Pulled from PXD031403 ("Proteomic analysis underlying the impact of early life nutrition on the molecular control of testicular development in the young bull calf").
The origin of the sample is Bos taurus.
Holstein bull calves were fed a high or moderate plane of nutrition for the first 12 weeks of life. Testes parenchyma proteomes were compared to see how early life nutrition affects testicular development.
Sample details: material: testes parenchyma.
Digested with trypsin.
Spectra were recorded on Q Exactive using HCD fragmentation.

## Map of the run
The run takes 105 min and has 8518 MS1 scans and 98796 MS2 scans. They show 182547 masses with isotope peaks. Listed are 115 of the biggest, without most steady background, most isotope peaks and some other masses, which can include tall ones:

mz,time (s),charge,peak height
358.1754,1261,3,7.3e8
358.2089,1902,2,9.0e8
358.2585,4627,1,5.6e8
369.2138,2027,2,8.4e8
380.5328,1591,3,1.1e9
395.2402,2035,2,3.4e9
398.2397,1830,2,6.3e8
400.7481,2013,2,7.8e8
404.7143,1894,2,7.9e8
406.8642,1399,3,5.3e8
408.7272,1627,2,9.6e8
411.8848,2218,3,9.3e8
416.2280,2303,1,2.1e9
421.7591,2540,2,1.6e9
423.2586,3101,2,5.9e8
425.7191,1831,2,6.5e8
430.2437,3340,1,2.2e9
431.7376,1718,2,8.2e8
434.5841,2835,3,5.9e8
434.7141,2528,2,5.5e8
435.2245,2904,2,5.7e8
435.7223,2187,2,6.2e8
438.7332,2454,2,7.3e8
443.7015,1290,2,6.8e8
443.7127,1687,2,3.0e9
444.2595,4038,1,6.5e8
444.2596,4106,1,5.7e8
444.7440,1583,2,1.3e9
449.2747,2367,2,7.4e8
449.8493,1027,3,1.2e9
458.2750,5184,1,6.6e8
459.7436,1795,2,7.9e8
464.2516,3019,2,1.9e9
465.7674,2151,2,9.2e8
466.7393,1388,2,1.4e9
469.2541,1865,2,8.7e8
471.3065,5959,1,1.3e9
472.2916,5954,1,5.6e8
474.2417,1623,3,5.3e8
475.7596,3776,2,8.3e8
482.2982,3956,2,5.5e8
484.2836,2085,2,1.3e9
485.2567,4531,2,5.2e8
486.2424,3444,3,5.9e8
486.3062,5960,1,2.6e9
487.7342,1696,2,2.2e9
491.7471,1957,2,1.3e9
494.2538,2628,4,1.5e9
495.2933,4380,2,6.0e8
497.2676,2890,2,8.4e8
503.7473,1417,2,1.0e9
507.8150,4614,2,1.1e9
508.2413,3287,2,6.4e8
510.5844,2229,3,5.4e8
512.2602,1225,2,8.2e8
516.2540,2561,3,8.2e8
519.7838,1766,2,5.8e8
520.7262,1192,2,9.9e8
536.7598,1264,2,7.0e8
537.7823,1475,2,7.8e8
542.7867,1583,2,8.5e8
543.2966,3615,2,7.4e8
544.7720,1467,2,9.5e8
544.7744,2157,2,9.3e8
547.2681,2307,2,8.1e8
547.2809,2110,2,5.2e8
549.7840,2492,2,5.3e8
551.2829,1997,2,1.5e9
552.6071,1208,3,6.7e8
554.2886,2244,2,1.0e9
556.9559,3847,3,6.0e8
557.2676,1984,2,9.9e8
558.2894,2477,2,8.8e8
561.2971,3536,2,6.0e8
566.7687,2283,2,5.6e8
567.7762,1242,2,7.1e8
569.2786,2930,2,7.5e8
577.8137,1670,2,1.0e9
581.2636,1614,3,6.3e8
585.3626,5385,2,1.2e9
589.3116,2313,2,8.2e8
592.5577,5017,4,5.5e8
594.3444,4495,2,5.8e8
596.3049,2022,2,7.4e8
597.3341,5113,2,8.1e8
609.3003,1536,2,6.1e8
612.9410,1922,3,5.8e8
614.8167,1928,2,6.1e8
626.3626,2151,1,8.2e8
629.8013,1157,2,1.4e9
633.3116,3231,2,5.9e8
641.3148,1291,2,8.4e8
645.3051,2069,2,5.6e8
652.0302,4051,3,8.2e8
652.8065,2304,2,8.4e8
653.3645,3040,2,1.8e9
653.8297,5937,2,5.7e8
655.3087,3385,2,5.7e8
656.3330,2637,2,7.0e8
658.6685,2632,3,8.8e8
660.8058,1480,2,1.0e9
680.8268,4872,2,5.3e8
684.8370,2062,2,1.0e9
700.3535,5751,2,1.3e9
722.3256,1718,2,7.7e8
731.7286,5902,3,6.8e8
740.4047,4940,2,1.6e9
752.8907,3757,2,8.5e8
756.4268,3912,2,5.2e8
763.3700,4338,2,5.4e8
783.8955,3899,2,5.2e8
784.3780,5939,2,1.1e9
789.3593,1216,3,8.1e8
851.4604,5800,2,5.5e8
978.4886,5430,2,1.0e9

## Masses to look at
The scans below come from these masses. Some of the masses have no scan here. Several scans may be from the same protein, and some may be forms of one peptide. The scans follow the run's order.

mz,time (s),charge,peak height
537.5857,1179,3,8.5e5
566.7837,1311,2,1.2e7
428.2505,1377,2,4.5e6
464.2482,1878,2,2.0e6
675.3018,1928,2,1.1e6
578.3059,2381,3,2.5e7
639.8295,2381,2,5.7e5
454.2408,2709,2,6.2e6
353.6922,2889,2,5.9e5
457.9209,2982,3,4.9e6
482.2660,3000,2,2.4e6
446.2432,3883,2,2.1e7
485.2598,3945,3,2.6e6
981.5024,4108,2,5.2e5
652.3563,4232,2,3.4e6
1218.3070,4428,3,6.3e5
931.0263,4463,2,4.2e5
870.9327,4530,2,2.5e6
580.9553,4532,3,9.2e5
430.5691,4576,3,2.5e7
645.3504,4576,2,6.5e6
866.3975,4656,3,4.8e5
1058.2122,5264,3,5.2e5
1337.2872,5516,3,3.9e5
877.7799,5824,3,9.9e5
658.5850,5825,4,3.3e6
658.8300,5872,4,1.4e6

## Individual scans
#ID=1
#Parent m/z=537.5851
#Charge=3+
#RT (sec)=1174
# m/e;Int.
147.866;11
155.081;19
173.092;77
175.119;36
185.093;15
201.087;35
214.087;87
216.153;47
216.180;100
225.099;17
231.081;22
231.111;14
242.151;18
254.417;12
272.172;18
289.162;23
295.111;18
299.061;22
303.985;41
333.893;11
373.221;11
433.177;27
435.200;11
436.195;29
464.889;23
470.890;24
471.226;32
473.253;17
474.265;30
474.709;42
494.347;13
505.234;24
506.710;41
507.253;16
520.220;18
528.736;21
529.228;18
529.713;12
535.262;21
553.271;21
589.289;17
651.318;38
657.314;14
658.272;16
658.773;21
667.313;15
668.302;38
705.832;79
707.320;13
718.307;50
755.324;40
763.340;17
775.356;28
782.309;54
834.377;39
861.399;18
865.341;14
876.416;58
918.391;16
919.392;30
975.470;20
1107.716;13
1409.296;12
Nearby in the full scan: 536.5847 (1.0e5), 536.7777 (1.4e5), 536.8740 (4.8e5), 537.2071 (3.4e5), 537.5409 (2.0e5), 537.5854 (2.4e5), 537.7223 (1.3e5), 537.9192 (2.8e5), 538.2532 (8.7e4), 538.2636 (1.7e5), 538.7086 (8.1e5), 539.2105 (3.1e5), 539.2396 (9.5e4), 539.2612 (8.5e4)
Match: AEPSNHVTGEDTTPR - 0.99
Source protein: FERM and PDZ domain-containing protein 1 (FRMPD1, A0A3Q1MKD5)
Peak assignments: a2 at 173.092 | y1 at 175.119 | b2 at 201.087 | y2 at 272.172 | y3 at 373.221 | internal PSNH at 436.195 | y13^3+ at 470.890 | y13^3+ M+1 at 471.226 | y4 at 474.265 | internal PSNHV at 535.262 | y5 at 589.289 | y12^2+ at 657.314 | y13^2+ at 705.832 | b7-NH3 at 718.307 | y7 at 775.356 | y8 at 876.416 | y9 at 975.470

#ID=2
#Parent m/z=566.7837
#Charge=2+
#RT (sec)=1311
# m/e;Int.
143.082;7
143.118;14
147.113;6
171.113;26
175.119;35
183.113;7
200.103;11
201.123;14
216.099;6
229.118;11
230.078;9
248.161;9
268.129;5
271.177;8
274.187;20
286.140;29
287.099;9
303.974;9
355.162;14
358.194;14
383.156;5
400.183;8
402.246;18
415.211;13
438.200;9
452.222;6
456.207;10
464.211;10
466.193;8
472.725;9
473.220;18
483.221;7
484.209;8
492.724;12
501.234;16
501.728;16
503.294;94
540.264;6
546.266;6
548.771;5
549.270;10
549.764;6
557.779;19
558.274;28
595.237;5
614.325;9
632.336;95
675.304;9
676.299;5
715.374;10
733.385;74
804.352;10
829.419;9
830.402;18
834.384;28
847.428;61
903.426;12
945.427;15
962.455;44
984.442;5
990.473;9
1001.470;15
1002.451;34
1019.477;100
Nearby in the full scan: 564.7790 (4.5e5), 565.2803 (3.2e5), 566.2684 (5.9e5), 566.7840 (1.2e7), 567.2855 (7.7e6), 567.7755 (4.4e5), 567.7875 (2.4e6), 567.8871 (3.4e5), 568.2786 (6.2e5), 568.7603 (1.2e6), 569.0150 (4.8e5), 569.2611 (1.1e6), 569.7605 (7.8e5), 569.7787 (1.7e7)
Match: LGDNTETQVR - 0.99
Source protein: Armadillo-like helical domain-containing protein 4 (ARMH4, Q2TA21)
Peak assignments: a2 at 143.118 | b2 at 171.113 | y1 at 175.119 | internal NT at 216.099 | internal DN at 230.078 | b3-H2O at 268.129 | y2 at 274.187 | b3 at 286.140 | internal GDN at 287.099 | y6-H2O^2+ at 358.194 | b4-NH3 at 383.156 | b4 at 400.183 | y3 at 402.246 | y7-H2O^2+ at 415.211 | y8-H2O^2+ at 472.725 | y8-NH3^2+ at 473.220 | b5-H2O at 483.221 | b5-NH3 at 484.209 | b5 at 501.234 | y9-NH3^2+ at 501.728 | y4 at 503.294 | parent-H2O^2+ at 557.779 | parent-NH3^2+ at 558.274 | y5-H2O at 614.325 | y5 at 632.336 | y6-H2O at 715.374 | y6 at 733.385 | y7-H2O at 829.419 | y7-NH3 at 830.402 | y7 at 847.428 | y8-NH3 at 945.427 | y8 at 962.455 | y9-H2O at 1001.470 | y9-NH3 at 1002.451 | y9 at 1019.477

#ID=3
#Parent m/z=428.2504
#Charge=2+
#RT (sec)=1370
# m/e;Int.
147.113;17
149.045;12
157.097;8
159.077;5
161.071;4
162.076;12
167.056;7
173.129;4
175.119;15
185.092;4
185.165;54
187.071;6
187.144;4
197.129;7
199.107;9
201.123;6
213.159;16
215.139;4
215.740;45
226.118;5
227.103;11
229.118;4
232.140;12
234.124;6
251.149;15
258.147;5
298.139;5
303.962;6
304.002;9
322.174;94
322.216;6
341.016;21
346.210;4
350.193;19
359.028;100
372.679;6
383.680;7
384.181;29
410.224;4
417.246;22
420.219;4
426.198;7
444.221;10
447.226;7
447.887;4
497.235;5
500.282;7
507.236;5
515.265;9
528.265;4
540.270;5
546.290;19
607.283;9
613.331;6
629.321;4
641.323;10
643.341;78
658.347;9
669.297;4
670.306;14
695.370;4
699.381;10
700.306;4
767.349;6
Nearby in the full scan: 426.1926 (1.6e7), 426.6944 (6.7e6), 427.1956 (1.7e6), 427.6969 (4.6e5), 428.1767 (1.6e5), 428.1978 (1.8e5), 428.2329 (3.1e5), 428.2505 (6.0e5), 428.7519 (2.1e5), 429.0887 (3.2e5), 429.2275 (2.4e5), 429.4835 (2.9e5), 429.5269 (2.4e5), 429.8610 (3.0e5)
Match: VLPEAQAK - 0.98
Source protein: Proteasome activator complex subunit 1 (PSME1, Q4U5R3)
Peak assignments: y1 at 147.113 | a2 at 185.165 | y2-NH3 at 201.123 | b2 at 213.159 | internal PEA at 298.139 | y6^2+ at 322.174 | y3 at 346.210 | y4 at 417.246 | internal PEAQ at 426.198 | internal PEAQA at 497.235 | y5 at 546.290 | y6 at 643.341

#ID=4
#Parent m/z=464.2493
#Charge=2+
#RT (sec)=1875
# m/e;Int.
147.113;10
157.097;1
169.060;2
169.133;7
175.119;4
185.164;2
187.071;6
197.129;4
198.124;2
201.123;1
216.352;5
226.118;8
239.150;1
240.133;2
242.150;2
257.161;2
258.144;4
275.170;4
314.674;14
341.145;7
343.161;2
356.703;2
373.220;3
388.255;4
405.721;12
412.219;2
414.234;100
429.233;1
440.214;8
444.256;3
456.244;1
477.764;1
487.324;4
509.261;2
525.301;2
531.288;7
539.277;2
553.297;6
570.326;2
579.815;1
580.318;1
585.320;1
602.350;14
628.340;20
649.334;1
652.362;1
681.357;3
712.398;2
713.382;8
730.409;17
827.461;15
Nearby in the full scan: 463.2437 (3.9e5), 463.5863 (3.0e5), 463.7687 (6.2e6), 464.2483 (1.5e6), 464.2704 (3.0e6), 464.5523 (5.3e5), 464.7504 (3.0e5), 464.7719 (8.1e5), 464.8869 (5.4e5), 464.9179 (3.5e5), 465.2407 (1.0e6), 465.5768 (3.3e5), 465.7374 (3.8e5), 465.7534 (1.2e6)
Match: EGLPSAPTR - 0.99
Source protein: Immunoglobulin superfamily DCC subclass member 4 (IGDCC4, F1MGX7)
Peak assignments: b2-H2O at 169.060 | y1 at 175.119 | b2 at 187.071 | y6^2+ at 314.674 | y3 at 373.220 | y4 at 444.256 | y5 at 531.288 | y6 at 628.340
Another precursor seems to contribute: VPQDVLQK, 2+, precursor 463.77. Ions: y1 at 147.113 | b2 at 197.129 | y2 at 275.170 | y3 at 388.255 | b4 at 440.214 | y4 at 487.324 | y5 at 602.350 | b6 at 652.362 | y6 at 730.409 | y7 at 827.461

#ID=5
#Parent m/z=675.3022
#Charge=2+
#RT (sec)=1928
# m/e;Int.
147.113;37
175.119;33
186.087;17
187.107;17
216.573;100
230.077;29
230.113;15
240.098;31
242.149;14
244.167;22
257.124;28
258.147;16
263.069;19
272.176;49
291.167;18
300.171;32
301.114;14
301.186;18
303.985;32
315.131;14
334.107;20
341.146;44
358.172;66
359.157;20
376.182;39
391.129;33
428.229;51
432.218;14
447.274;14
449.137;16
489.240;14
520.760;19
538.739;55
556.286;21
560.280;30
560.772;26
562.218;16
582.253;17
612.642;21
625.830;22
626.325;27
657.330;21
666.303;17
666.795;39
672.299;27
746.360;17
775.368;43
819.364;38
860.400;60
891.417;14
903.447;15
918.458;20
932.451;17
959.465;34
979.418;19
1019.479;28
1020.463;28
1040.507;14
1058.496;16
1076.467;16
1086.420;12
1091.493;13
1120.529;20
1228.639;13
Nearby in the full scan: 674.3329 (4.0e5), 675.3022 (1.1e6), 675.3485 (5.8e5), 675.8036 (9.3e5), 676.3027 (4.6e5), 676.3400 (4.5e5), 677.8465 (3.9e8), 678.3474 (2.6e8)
Match: NDTSLFHDESGK - 0.95
Source protein: FERM and PDZ domain-containing protein 1 (FRMPD1, A0A3Q1MKD5)
Peak assignments: y1 at 147.113 | y2-NH3 at 187.107 | b2 at 230.077 | y3 at 291.167 | y10^2+ at 560.772 | parent-H2O^2+ at 666.303 | parent-NH3^2+ at 666.795 | y6 at 672.299 | y7 at 819.364 | y8 at 932.451 | y9 at 1019.479 | y10 at 1120.529
Another precursor seems to contribute: M[Oxidation]DQVNWQQER, 2+, precursor 675.30. Ions: y1 at 175.119 | b2 at 263.069 | b3 at 391.129 | y3 at 432.218 | y4 at 560.280 | y5 at 746.360 | y6 at 860.400 | y7 at 959.465

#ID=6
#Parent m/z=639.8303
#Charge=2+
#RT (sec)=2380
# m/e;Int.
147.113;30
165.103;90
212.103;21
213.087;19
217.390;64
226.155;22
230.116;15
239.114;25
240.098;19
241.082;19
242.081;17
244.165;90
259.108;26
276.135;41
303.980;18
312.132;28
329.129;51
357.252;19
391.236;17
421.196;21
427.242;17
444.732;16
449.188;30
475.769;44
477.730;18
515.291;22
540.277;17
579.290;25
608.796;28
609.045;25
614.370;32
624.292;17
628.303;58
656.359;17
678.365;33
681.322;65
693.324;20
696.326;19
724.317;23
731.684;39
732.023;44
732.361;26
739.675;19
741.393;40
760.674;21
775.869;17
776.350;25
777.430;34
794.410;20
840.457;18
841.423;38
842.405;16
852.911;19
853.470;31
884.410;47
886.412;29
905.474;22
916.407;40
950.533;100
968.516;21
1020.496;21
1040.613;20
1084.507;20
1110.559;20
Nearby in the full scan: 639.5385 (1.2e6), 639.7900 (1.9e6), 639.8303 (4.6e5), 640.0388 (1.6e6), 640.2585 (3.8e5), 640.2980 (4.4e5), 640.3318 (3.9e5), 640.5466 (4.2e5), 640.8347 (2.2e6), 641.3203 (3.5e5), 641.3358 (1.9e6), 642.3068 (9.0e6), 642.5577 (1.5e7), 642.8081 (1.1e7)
Match: APC[Carbamidomethyl]PPGASPSLPK - 0.99
Source protein: Immunoglobulin superfamily DCC subclass member 4 (IGDCC4, F1MGX7)
Peak assignments: y1 at 147.113 | y2-H2O at 226.155 | y2 at 244.165 | b3 at 329.129 | y3 at 357.252 | y9^2+ at 427.242 | y10^2+ at 475.769 | y9 at 853.470 | y10 at 950.533 | y11 at 1110.559
Another precursor seems to contribute: FQSSHHPSDM[Oxidation]TSLDQYVERM[Oxidation]K, 4+, precursor 639.54. Ions: b2 at 276.135 | y4 at 579.290 | b6 at 724.317 | y6 at 841.423 | y8 at 1084.507

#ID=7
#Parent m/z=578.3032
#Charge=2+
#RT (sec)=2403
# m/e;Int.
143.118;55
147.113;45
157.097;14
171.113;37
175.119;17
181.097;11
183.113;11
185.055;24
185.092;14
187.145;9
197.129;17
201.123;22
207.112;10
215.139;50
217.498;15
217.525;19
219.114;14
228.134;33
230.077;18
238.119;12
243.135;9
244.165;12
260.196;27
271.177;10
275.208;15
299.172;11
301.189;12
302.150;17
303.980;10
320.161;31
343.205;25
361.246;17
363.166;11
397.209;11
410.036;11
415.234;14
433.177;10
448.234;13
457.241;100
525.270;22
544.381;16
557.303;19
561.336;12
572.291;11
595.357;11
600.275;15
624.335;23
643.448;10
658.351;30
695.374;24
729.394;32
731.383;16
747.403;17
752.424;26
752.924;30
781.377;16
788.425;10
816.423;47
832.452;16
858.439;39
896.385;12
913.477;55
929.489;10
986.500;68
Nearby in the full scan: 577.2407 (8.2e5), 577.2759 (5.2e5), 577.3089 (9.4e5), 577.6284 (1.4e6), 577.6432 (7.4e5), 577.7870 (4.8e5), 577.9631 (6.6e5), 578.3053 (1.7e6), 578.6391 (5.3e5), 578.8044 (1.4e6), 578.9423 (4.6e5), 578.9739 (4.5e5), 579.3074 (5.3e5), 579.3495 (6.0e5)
Match: ELPSATVDAPR - 0.99
Source protein: Armadillo-like helical domain-containing protein 4 (ARMH4, Q2TA21)
Peak assignments: y1 at 175.119 | a2 at 215.139 | b2 at 243.135 | y3 at 343.205 | y9-H2O^2+ at 448.234 | y9^2+ at 457.241 | y5 at 557.303 | y6 at 658.351 | y7 at 729.394 | y8 at 816.423 | y9 at 913.477

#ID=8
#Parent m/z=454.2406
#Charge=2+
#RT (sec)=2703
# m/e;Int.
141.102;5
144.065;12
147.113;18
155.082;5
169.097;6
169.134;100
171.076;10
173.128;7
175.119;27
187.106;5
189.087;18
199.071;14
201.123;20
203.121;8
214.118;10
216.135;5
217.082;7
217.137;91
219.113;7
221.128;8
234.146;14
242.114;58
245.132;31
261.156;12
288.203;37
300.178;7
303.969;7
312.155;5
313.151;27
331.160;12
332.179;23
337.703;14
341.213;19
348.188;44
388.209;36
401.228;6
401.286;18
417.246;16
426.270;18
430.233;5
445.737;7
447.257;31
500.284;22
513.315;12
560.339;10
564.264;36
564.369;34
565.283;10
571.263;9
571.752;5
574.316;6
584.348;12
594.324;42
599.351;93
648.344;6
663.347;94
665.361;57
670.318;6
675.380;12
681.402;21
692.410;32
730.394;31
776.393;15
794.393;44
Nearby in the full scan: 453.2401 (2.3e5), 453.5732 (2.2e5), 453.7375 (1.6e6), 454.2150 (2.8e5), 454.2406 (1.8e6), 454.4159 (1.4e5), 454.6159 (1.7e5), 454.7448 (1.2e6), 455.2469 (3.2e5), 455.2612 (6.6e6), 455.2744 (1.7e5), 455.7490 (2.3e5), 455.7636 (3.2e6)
Match: LMVM[Oxidation]EIR - 0.98
Source protein: Proteasome activator complex subunit 1 (PSME1, Q4U5R3)
Peak assignments: y1 at 175.119 | a2 at 217.137 | b2 at 245.132 | y2 at 288.203 | y5-CH4SO^2+ at 300.178 | y5^2+ at 332.179 | y3 at 417.246 | y4-CH4SO at 500.284 | y5-CH4SO at 599.351 | y5 at 663.347 | y6-CH4SO at 730.394 | y6 at 794.393

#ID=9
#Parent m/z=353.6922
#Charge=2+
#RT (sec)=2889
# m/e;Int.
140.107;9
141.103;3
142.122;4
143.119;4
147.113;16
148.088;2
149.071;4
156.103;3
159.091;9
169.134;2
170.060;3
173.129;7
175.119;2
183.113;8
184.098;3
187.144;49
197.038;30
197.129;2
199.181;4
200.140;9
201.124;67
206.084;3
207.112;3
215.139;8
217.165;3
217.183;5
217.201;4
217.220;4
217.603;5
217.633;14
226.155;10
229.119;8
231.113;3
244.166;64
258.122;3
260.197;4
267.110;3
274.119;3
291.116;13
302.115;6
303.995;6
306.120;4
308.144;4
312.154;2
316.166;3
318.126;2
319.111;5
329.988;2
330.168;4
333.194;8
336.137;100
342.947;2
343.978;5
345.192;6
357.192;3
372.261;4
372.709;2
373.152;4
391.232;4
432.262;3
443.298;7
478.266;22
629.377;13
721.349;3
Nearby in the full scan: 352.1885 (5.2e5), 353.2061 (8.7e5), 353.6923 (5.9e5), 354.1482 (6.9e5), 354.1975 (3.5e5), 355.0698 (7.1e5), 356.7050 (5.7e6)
Match: no reliable match

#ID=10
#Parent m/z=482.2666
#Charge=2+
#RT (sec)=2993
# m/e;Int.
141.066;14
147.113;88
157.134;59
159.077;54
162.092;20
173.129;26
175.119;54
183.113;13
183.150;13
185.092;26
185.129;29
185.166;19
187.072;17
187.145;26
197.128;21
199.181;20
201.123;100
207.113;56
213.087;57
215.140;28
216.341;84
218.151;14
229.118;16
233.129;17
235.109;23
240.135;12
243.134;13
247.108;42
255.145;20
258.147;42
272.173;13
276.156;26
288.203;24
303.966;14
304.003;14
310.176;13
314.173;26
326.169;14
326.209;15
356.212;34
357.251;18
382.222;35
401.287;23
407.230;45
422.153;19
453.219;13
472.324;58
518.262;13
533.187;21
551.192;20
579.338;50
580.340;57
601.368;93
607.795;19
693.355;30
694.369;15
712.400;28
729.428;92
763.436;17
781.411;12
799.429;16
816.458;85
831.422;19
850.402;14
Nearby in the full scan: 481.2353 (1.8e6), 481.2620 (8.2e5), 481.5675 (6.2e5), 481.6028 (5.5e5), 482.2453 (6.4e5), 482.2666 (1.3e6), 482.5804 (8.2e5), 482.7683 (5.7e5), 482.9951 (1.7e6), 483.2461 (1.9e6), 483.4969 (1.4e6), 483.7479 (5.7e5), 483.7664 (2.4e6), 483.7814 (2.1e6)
Match: FSQEALLR - 0.99
Source protein: Immunoglobulin superfamily DCC subclass member 4 (IGDCC4, F1MGX7)
Peak assignments: y1 at 175.119 | a2 at 207.113 | b2 at 235.109 | y2 at 288.203 | internal EAL at 314.173 | y6-H2O^2+ at 356.212 | y3 at 401.287 | y4 at 472.324 | y5 at 601.368 | y6-NH3 at 712.400 | y6 at 729.428 | y7-NH3 at 799.429 | y7 at 816.458

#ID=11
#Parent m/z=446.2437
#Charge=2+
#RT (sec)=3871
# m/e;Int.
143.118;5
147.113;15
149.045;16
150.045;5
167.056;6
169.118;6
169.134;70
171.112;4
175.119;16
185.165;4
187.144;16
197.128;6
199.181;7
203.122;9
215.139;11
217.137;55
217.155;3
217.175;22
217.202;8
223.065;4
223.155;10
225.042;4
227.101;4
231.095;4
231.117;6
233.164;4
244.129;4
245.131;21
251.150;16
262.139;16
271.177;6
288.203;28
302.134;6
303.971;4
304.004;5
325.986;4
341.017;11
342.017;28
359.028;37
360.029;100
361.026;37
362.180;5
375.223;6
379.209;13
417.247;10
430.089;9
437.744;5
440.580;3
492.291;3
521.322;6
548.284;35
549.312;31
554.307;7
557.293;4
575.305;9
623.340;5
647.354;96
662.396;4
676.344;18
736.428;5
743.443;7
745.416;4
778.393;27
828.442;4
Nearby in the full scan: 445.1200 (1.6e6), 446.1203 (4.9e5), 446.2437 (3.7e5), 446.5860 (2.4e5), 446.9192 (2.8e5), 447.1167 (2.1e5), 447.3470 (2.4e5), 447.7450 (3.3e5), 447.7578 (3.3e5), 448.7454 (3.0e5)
Relative to scan 8, the neutral mass is about 15.99 Da lighter. Shared peaks include that scan's b2, y1, y2 and y3. Moved by the same mass: that scan's y5 to 647.354, y6 to 778.393.
Match: LMVMEIR - 0.99
Source protein: Proteasome activator complex subunit 1 (PSME1, Q4U5R3)
Peak assignments: y1 at 175.119 | a2 at 217.137 | b2 at 245.131 | y2-NH3 at 271.177 | y2 at 288.203 | y3 at 417.247 | y4 at 548.284 | y5 at 647.354 | y6 at 778.393

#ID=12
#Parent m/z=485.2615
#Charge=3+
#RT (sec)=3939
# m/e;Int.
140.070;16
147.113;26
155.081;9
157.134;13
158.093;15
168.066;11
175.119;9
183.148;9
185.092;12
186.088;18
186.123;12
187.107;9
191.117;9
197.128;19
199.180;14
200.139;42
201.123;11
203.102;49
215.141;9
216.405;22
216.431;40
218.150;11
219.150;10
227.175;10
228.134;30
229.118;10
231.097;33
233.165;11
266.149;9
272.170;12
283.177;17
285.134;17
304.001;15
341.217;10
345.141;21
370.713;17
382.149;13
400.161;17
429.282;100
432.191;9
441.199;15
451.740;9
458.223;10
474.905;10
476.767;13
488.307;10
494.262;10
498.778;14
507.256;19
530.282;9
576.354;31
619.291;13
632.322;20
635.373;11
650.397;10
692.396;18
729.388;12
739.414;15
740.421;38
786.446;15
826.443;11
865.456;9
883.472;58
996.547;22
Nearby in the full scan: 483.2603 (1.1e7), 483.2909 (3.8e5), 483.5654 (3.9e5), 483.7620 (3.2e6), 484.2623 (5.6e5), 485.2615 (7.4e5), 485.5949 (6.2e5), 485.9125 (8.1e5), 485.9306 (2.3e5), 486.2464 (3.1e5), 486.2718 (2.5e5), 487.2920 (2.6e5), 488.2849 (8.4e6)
Match: TENLLGSYFPK[Carbamidomethyl]K - 0.60 / TENLLGSYFPKK[Carbamidomethyl] - 0.10
Source protein: Proteasome activator complex subunit 1 (PSME1, Q4U5R3), if the peptide is right
Peak assignments, taking the likeliest candidate: y1 at 147.113 | a2 at 203.102 | y3^2+ at 215.141 | b2 at 231.097 | internal NLL at 341.217 | b3 at 345.141 | y3 at 429.282 | b4-NH3 at 441.199 | b4 at 458.223 | y8^2+ at 498.778 | y4 at 576.354 | y5 at 739.414 | y6 at 826.443 | y7-H2O at 865.456 | y7 at 883.472 | y8 at 996.547

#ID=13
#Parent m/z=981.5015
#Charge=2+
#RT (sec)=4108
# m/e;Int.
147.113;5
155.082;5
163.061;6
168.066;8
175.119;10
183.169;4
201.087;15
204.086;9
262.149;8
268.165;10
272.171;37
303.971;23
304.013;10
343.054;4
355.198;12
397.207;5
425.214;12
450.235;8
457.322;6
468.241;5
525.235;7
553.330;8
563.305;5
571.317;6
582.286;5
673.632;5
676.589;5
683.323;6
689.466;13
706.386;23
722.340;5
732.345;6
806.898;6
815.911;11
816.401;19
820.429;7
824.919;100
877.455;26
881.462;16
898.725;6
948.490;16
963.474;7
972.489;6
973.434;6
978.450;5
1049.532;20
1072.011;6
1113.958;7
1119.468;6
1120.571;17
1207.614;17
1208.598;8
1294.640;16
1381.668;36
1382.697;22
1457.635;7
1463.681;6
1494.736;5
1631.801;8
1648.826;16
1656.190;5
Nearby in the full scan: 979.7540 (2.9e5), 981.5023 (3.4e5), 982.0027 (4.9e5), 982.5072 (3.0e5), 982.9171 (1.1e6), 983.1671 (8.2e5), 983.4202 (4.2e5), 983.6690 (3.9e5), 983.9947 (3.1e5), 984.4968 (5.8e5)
Match: EALPGLSSSATAGNPALYSR - 0.99
Source protein: Immunoglobulin superfamily DCC subclass member 4 (IGDCC4, F1MGX7)
Peak assignments: internal PG at 155.082 | y1 at 175.119 | b2 at 201.087 | y2 at 262.149 | internal LPG at 268.165 | internal PGLS at 355.198 | y3 at 425.214 | b5-H2O at 450.235 | b5 at 468.241 | y6 at 706.386 | y17-H2O^2+ at 815.911 | y17-NH3^2+ at 816.401 | y7 at 820.429 | y17^2+ at 824.919 | y8 at 877.455 | y18^2+ at 881.462 | y9 at 948.490 | parent-H2O^2+ at 972.489 | y10 at 1049.532 | y11 at 1120.571 | y12 at 1207.614 | y13 at 1294.640 | y14 at 1381.668 | y15 at 1494.736 | y17-NH3 at 1631.801 | y17 at 1648.826

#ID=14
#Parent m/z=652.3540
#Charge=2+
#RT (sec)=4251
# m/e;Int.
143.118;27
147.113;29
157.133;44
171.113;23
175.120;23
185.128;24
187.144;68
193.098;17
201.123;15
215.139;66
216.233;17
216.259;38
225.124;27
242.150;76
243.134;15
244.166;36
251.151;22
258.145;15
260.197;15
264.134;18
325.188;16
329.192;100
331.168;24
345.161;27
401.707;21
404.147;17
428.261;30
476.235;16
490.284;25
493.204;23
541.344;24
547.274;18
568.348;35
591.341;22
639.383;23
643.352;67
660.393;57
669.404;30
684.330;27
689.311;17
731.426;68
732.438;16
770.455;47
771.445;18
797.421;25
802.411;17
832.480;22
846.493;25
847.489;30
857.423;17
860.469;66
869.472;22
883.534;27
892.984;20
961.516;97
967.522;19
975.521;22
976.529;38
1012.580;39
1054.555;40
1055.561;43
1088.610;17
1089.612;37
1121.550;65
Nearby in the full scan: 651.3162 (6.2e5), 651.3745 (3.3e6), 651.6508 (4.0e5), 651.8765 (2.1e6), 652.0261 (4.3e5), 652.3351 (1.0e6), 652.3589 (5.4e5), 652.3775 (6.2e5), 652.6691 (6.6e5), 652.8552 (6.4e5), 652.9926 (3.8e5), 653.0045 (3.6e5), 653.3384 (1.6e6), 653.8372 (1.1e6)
Match: QYELTQLVPGR - 0.99
Source protein: Immunoglobulin superfamily DCC subclass member 4 (IGDCC4, F1MGX7)
Peak assignments: y1 at 175.120 | a2 at 264.134 | y3 at 329.192 | b3-NH3 at 404.147 | y4 at 428.261 | y5 at 541.344 | parent-H2O^2+ at 643.352 | y6 at 669.404 | y7 at 770.455 | y8 at 883.534 | b8 at 975.521 | y9 at 1012.580 | b9-H2O at 1054.555 | b9-H2O M+1 at 1055.561
Another precursor seems to contribute: AIC[Carbamidomethyl]TEAGLMALR, 2+, precursor 653.34. Ions: b2 at 185.128 | b3 at 345.161 | y4 at 490.284 | y7 at 731.426 | y8 at 860.469 | y9 at 961.516 | y10 at 1121.550

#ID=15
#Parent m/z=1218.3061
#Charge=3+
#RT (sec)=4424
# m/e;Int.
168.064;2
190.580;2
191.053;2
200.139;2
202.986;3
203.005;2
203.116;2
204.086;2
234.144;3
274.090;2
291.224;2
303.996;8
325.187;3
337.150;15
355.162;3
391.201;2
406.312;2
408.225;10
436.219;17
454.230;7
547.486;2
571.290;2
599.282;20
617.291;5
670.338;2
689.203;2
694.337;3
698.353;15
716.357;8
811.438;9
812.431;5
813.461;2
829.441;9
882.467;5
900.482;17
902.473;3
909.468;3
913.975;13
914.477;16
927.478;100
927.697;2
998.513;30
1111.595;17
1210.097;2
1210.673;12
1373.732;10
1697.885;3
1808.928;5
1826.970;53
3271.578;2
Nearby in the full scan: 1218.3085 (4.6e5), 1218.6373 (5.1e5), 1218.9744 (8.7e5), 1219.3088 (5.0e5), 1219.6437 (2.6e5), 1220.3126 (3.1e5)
Match: no confident match

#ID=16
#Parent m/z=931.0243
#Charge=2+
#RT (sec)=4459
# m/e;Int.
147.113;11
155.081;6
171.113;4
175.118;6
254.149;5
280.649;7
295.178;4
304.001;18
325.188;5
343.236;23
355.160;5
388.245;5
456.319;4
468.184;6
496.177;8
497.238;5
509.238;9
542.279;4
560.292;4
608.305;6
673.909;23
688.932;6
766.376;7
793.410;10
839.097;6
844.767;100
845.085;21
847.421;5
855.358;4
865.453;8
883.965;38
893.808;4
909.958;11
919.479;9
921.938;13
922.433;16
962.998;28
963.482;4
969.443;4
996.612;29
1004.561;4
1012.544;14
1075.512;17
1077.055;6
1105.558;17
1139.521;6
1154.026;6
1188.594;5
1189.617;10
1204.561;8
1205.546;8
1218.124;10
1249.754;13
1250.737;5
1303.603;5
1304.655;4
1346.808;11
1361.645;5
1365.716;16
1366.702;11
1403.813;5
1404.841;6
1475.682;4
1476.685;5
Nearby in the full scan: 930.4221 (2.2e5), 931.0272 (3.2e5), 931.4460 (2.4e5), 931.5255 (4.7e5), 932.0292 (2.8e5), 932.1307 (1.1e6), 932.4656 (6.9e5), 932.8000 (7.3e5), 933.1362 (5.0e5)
Match: VATADGPPGVPTQTIIPVK - 0.99
Source protein: FERM and PDZ domain-containing protein 1 (FRMPD1, A0A3Q1MKD5)
Peak assignments: y1 at 147.113 | b2 at 171.113 | b3-H2O at 254.149 | b4-H2O at 325.188 | y3 at 343.236 | y4 at 456.319 | b6-H2O at 497.238 | y13^2+ at 673.909 | b9 at 766.376 | y9 at 996.612 | y12 at 1249.754 | y13 at 1346.808

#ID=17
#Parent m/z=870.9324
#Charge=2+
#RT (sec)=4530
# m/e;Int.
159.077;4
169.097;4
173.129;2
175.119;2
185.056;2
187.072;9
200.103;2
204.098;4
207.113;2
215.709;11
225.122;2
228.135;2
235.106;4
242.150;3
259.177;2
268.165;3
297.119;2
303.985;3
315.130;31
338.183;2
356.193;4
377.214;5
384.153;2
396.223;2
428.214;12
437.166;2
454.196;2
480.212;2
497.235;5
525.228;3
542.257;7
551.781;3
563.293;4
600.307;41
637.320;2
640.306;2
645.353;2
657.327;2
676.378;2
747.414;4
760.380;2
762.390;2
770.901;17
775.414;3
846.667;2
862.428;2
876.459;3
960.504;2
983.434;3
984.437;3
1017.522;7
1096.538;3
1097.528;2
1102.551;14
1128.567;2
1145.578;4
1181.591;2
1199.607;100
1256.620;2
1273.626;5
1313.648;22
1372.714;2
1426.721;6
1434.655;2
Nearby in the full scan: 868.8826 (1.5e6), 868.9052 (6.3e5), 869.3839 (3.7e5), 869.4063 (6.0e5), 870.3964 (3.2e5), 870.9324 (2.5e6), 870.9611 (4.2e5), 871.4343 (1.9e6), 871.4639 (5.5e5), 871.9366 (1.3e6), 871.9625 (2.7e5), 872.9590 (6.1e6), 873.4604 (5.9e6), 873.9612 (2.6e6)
Match: DAQLNPPEEALWTTR - 0.99
Source protein: Long-chain-fatty-acid--CoA ligase ACSBG1 (ACSBG1, Q2KHW5)
Peak assignments: a2 at 159.077 | y1 at 175.119 | b2 at 187.072 | internal AQ at 200.103 | internal LN at 228.135 | internal QL at 242.150 | b3-H2O at 297.119 | b3 at 315.130 | internal QLN at 356.193 | y3 at 377.214 | b4 at 428.214 | b5-NH3 at 525.228 | b5 at 542.257 | y9^2+ at 551.781 | y4 at 563.293 | y10^2+ at 600.307 | internal PPEEAL at 637.320 | y11^2+ at 657.327 | y5 at 676.378 | y6 at 747.414 | y7 at 876.459 | y9 at 1102.551 | y10-H2O at 1181.591 | y10 at 1199.607 | y11 at 1313.648 | y12 at 1426.721
Another precursor seems to contribute: SLPAVQQGSLDEDLIR, 2+, precursor 870.96. Ions: y5 at 645.353 | y6 at 760.380 | y8 at 960.504 | y9 at 1017.522 | y10 at 1145.578 | y12 at 1372.714

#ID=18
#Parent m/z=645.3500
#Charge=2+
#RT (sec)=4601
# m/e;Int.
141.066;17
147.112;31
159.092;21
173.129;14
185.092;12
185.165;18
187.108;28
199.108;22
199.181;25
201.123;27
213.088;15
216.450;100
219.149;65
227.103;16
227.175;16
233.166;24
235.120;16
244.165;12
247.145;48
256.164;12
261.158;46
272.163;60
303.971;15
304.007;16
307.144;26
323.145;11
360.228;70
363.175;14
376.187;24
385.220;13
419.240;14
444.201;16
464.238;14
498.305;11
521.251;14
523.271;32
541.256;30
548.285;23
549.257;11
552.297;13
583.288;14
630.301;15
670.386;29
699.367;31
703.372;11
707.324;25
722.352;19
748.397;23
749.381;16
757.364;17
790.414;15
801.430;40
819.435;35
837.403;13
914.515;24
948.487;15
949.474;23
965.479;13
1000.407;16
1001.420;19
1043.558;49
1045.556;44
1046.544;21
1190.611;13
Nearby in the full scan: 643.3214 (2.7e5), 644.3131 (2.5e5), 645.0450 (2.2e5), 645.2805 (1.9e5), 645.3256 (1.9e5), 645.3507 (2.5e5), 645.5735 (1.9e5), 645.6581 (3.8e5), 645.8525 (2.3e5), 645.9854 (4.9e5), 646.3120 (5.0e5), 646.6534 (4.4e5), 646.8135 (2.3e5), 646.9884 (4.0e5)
Match: VFELMTALHTK - 0.99
Source protein: Proteasome activator complex subunit 1 (PSME1, Q4U5R3)
Peak assignments: y1 at 147.112 | a2 at 219.149 | b2 at 247.145 | b3 at 376.187 | y3 at 385.220 | y4 at 498.305 | y6 at 670.386 | y7 at 801.430 | y8 at 914.515 | y9 at 1043.558

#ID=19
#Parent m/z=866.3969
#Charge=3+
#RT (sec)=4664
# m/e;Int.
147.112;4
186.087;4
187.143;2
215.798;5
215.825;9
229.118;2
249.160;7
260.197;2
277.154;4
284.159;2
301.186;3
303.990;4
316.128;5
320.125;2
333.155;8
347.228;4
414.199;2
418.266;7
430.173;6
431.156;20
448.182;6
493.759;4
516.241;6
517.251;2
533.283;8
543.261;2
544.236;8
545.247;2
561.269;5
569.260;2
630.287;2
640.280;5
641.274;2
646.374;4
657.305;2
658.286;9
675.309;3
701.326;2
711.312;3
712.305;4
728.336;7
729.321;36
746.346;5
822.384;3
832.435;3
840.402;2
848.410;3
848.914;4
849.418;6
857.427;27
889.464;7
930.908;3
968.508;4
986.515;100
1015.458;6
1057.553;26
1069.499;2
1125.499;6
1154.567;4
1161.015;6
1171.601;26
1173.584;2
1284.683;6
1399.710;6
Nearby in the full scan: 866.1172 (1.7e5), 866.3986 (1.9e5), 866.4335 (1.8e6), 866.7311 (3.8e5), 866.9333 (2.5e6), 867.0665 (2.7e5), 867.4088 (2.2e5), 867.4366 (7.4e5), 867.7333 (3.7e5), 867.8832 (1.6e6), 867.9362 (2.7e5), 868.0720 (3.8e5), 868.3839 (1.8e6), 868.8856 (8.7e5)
Match: LYAGYGLSETSGPHFMSSPYNYR - 0.60
Source protein: Long-chain-fatty-acid--CoA ligase ACSBG1 (ACSBG1, Q2KHW5), if the peptide is right
Peak assignments: a2 at 249.160 | b2 at 277.154 | y18^2+ at 1015.458 | y20^2+ at 1125.499 | y21^2+ at 1161.015
Another precursor seems to contribute: QGFDLNAPGGEIDASLK, 2+, precursor 866.43. Ions: y1 at 147.112 | b2 at 186.087 | y2 at 260.197 | b3 at 333.155 | y3 at 347.228 | y4 at 418.266 | b4 at 448.182 | b5 at 561.269 | y6 at 646.374 | b6 at 675.309 | b7 at 746.346 | y8 at 832.435 | y9 at 889.464 | y10 at 986.515 | y11 at 1057.553 | y12 at 1171.601 | y13 at 1284.683 | y14 at 1399.710

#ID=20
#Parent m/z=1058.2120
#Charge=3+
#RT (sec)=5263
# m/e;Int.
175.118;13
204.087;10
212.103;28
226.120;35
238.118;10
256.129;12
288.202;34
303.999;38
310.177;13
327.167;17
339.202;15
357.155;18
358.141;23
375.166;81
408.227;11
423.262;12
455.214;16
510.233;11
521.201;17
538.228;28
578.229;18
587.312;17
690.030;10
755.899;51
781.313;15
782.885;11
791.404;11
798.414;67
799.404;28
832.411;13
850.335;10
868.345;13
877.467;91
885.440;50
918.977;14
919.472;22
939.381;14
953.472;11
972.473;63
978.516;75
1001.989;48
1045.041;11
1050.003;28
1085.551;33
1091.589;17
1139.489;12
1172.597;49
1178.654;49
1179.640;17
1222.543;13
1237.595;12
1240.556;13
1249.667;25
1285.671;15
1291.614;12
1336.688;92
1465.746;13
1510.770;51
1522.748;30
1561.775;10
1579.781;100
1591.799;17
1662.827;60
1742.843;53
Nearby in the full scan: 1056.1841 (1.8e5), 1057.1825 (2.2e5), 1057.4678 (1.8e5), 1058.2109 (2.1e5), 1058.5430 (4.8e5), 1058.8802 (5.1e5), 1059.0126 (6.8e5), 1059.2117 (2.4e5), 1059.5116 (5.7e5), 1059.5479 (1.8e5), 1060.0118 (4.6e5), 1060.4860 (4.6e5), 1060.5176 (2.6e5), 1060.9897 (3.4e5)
Match: TSSPALVHTLDDVPSAAPQLSLSSPNPSDIR - 0.90
Source protein: Immunoglobulin superfamily DCC subclass member 4 (IGDCC4, F1MGX7)
Peak assignments: y1 at 175.118 | internal SPA-H2O at 238.118 | internal SPA at 256.129 | y2 at 288.202 | internal PSAA at 327.167 | internal PQL at 339.202 | y5 at 587.312 | y14^2+ at 755.899 | y15^2+ at 791.404 | y7 at 798.414 | y8 at 885.440 | y18^2+ at 918.977 | y18^2+ M+1 at 919.472 | y9 at 972.473 | y10 at 1085.551 | y11 at 1172.597 | b12 at 1237.595 | y12 at 1285.671 | b13 at 1336.688 | y14 at 1510.770 | b16 at 1591.799 | b17 at 1662.827

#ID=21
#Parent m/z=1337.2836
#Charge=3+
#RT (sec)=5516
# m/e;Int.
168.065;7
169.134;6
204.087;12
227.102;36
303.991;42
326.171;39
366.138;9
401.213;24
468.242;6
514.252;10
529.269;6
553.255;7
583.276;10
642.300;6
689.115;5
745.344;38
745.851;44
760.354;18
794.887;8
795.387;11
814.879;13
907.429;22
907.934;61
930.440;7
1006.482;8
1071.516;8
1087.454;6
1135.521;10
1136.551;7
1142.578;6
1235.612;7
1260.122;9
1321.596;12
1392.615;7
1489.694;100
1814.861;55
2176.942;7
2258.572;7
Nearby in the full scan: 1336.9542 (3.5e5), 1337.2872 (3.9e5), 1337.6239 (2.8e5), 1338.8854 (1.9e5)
Match: ETSPVGAGLMQADGSNIYTATEPEVPAGEEVFGSSQPER isolated at M+2 - 0.65 / ETSPVGAGLMQADGSN[Deamidated]IYTATEPEVPAGEEVFGSSQPER isolated at M+1 - 0.20
Source protein: Armadillo-like helical domain-containing protein 4 (ARMH4, Q2TA21)
Peak assignments, taking the likeliest candidate: internal EP at 227.102 | internal PEV at 326.171 | y3 at 401.213 | b5 at 514.252 | y4 at 529.269 | b6-H2O at 553.255 | b7 at 642.300 | y14^2+ at 745.344 | y14^2+ M+1 at 745.851 | y7 at 760.354 | y15^2+ at 794.887 | y15^2+ M+1 at 795.387 | y8 at 907.429 | y17^2+ at 907.934 | y9 at 1006.482 | b11 at 1071.516 | y10 at 1135.521 | y12 at 1321.596 | y13 at 1392.615 | y14 at 1489.694 | y17 at 1814.861 | b22-NH3 at 2176.942

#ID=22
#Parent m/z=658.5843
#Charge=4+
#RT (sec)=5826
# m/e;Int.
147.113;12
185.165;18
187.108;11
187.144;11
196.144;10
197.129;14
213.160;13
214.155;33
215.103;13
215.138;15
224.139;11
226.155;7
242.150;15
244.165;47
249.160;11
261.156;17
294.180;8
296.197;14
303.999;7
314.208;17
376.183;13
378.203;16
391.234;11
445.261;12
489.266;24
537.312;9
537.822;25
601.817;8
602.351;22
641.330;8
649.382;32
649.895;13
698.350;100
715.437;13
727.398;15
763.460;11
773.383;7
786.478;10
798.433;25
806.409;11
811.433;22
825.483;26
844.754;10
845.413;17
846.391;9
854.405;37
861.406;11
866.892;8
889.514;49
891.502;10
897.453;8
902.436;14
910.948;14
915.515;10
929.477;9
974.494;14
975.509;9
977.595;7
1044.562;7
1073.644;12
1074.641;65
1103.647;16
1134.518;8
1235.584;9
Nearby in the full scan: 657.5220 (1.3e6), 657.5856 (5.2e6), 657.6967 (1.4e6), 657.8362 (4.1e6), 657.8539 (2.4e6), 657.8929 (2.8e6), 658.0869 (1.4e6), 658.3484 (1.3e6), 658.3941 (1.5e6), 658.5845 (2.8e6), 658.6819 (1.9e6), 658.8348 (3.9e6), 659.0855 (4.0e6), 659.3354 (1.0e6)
Match: VDVFREDLC[Carbamidomethyl]TKTENLLGSYFPK - 0.99
Source protein: Proteasome activator complex subunit 1 (PSME1, Q4U5R3)
Peak assignments: y1 at 147.113 | a2 at 187.108 | b2 at 215.103 | y2-H2O at 226.155 | y2 at 244.165 | y3 at 391.234 | y5 at 641.330 | y6 at 698.350 | y19^3+ at 773.383 | y20^3+ at 806.409 | y7 at 811.433 | y21^3+ at 844.754 | b14^2+ at 854.405 | b7 at 861.406 | b15-NH3^2+ at 902.436 | b15^2+ at 910.948 | b8 at 974.494 | b9 at 1134.518 | b10 at 1235.584

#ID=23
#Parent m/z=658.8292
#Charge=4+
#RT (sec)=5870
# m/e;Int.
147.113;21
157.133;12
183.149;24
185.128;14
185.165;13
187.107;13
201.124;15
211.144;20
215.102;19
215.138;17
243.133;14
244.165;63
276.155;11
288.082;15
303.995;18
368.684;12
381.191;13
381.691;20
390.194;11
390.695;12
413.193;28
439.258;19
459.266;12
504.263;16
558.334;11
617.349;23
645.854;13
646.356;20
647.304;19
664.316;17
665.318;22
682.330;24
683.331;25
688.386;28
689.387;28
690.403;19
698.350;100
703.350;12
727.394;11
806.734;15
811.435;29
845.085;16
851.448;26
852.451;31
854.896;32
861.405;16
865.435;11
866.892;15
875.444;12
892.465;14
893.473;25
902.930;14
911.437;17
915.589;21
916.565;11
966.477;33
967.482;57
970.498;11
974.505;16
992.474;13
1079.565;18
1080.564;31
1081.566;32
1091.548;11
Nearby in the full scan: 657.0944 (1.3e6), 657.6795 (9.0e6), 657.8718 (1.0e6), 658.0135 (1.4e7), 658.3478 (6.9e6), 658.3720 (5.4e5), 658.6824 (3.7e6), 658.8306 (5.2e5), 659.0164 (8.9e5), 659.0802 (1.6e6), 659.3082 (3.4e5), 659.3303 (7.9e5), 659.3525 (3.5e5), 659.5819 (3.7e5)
Compared with scan 22, the neutral mass is about 0.98 Da heavier. Shared peaks include that scan's b2, b7, b8, y1, y2, y6 and y7. Shifted by that mass, divided by the ion's charge: that scan's b14^2+ to 854.896, b15^2+ to 911.437, y20^3+ to 806.734, y21^3+ to 845.085.
Match: VDVFREDLC[Carbamidomethyl]TKTEN[Deamidated]LLGSYFPK - 0.90
Source protein: Proteasome activator complex subunit 1 (PSME1, Q4U5R3)
Peak assignments: y1 at 147.113 | a2 at 187.107 | b2 at 215.102 | y2 at 244.165 | b5 at 617.349 | b11^2+ at 682.330 | y6 at 698.350 | y20^3+ at 806.734 | y7 at 811.435 | y21^3+ at 845.085 | b14^2+ at 854.896 | b7 at 861.405 | b15-NH3^2+ at 902.930 | b15^2+ at 911.437 | b8 at 974.505

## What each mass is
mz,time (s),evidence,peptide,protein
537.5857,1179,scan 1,AEPSNHVTGEDTTPR,FRMPD1
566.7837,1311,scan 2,LGDNTETQVR,ARMH4
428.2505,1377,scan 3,VLPEAQAK,PSME1
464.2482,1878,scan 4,EGLPSAPTR,IGDCC4
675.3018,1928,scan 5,NDTSLFHDESGK,FRMPD1
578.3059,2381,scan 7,ELPSATVDAPR,ARMH4
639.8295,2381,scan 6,APC[Carbamidomethyl]PPGASPSLPK,IGDCC4
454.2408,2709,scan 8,LMVM[Oxidation]EIR,PSME1
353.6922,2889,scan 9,unknown,-
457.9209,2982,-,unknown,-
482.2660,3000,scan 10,FSQEALLR,IGDCC4
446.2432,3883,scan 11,LMVMEIR,PSME1
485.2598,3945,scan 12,TENLLGSYFPK[Carbamidomethyl]K (uncertain),"PSME1, if the peptide is right"
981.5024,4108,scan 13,EALPGLSSSATAGNPALYSR,IGDCC4
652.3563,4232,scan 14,QYELTQLVPGR,IGDCC4
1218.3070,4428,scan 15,unknown,-
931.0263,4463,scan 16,VATADGPPGVPTQTIIPVK,FRMPD1
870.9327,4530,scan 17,DAQLNPPEEALWTTR,ACSBG1
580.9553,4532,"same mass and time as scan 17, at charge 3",DAQLNPPEEALWTTR,ACSBG1
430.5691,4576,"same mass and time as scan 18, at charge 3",VFELMTALHTK,PSME1
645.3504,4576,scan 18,VFELMTALHTK,PSME1
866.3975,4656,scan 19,LYAGYGLSETSGPHFMSSPYNYR (uncertain),"ACSBG1, if the peptide is right"
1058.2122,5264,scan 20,TSSPALVHTLDDVPSAAPQLSLSSPNPSDIR,IGDCC4
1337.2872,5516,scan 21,ETSPVGAGLMQADGSNIYTATEPEVPAGEEVFGSSQPER isolated at M+2 (uncertain),ARMH4
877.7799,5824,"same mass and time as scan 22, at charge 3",VDVFREDLC[Carbamidomethyl]TKTENLLGSYFPK,PSME1
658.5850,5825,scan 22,VDVFREDLC[Carbamidomethyl]TKTENLLGSYFPK,PSME1
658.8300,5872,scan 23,VDVFREDLC[Carbamidomethyl]TKTEN[Deamidated]LLGSYFPK,PSME1

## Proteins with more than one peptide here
- Scans 1, 5 and 16: 3 peptides of FERM and PDZ domain-containing protein 1 (FRMPD1, A0A3Q1MKD5). These scans cover residues 37-55, 1129-1140 and 1237-1251 of its 1587 residues.
- Scans 2, 7 and 21: 3 peptides of Armadillo-like helical domain-containing protein 4 (ARMH4, Q2TA21). These scans cover residues 90-128, 316-325 and 485-495 of its 760 residues.
- Scans 3, 8, 11, 18, 22 and 23: 4 peptides of Proteasome activator complex subunit 1 (PSME1, Q4U5R3). These scans cover residues 6-35, 156-166 and 214-220 of its 249 residues. Scan 12 may belong here too.
- Scans 4, 6, 10, 13, 14 and 20: 6 peptides of Immunoglobulin superfamily DCC subclass member 4 (IGDCC4, F1MGX7). These scans cover residues 222-229, 426-434, 514-544, 702-712, 986-1005 and 1232-1244 of its 1252 residues.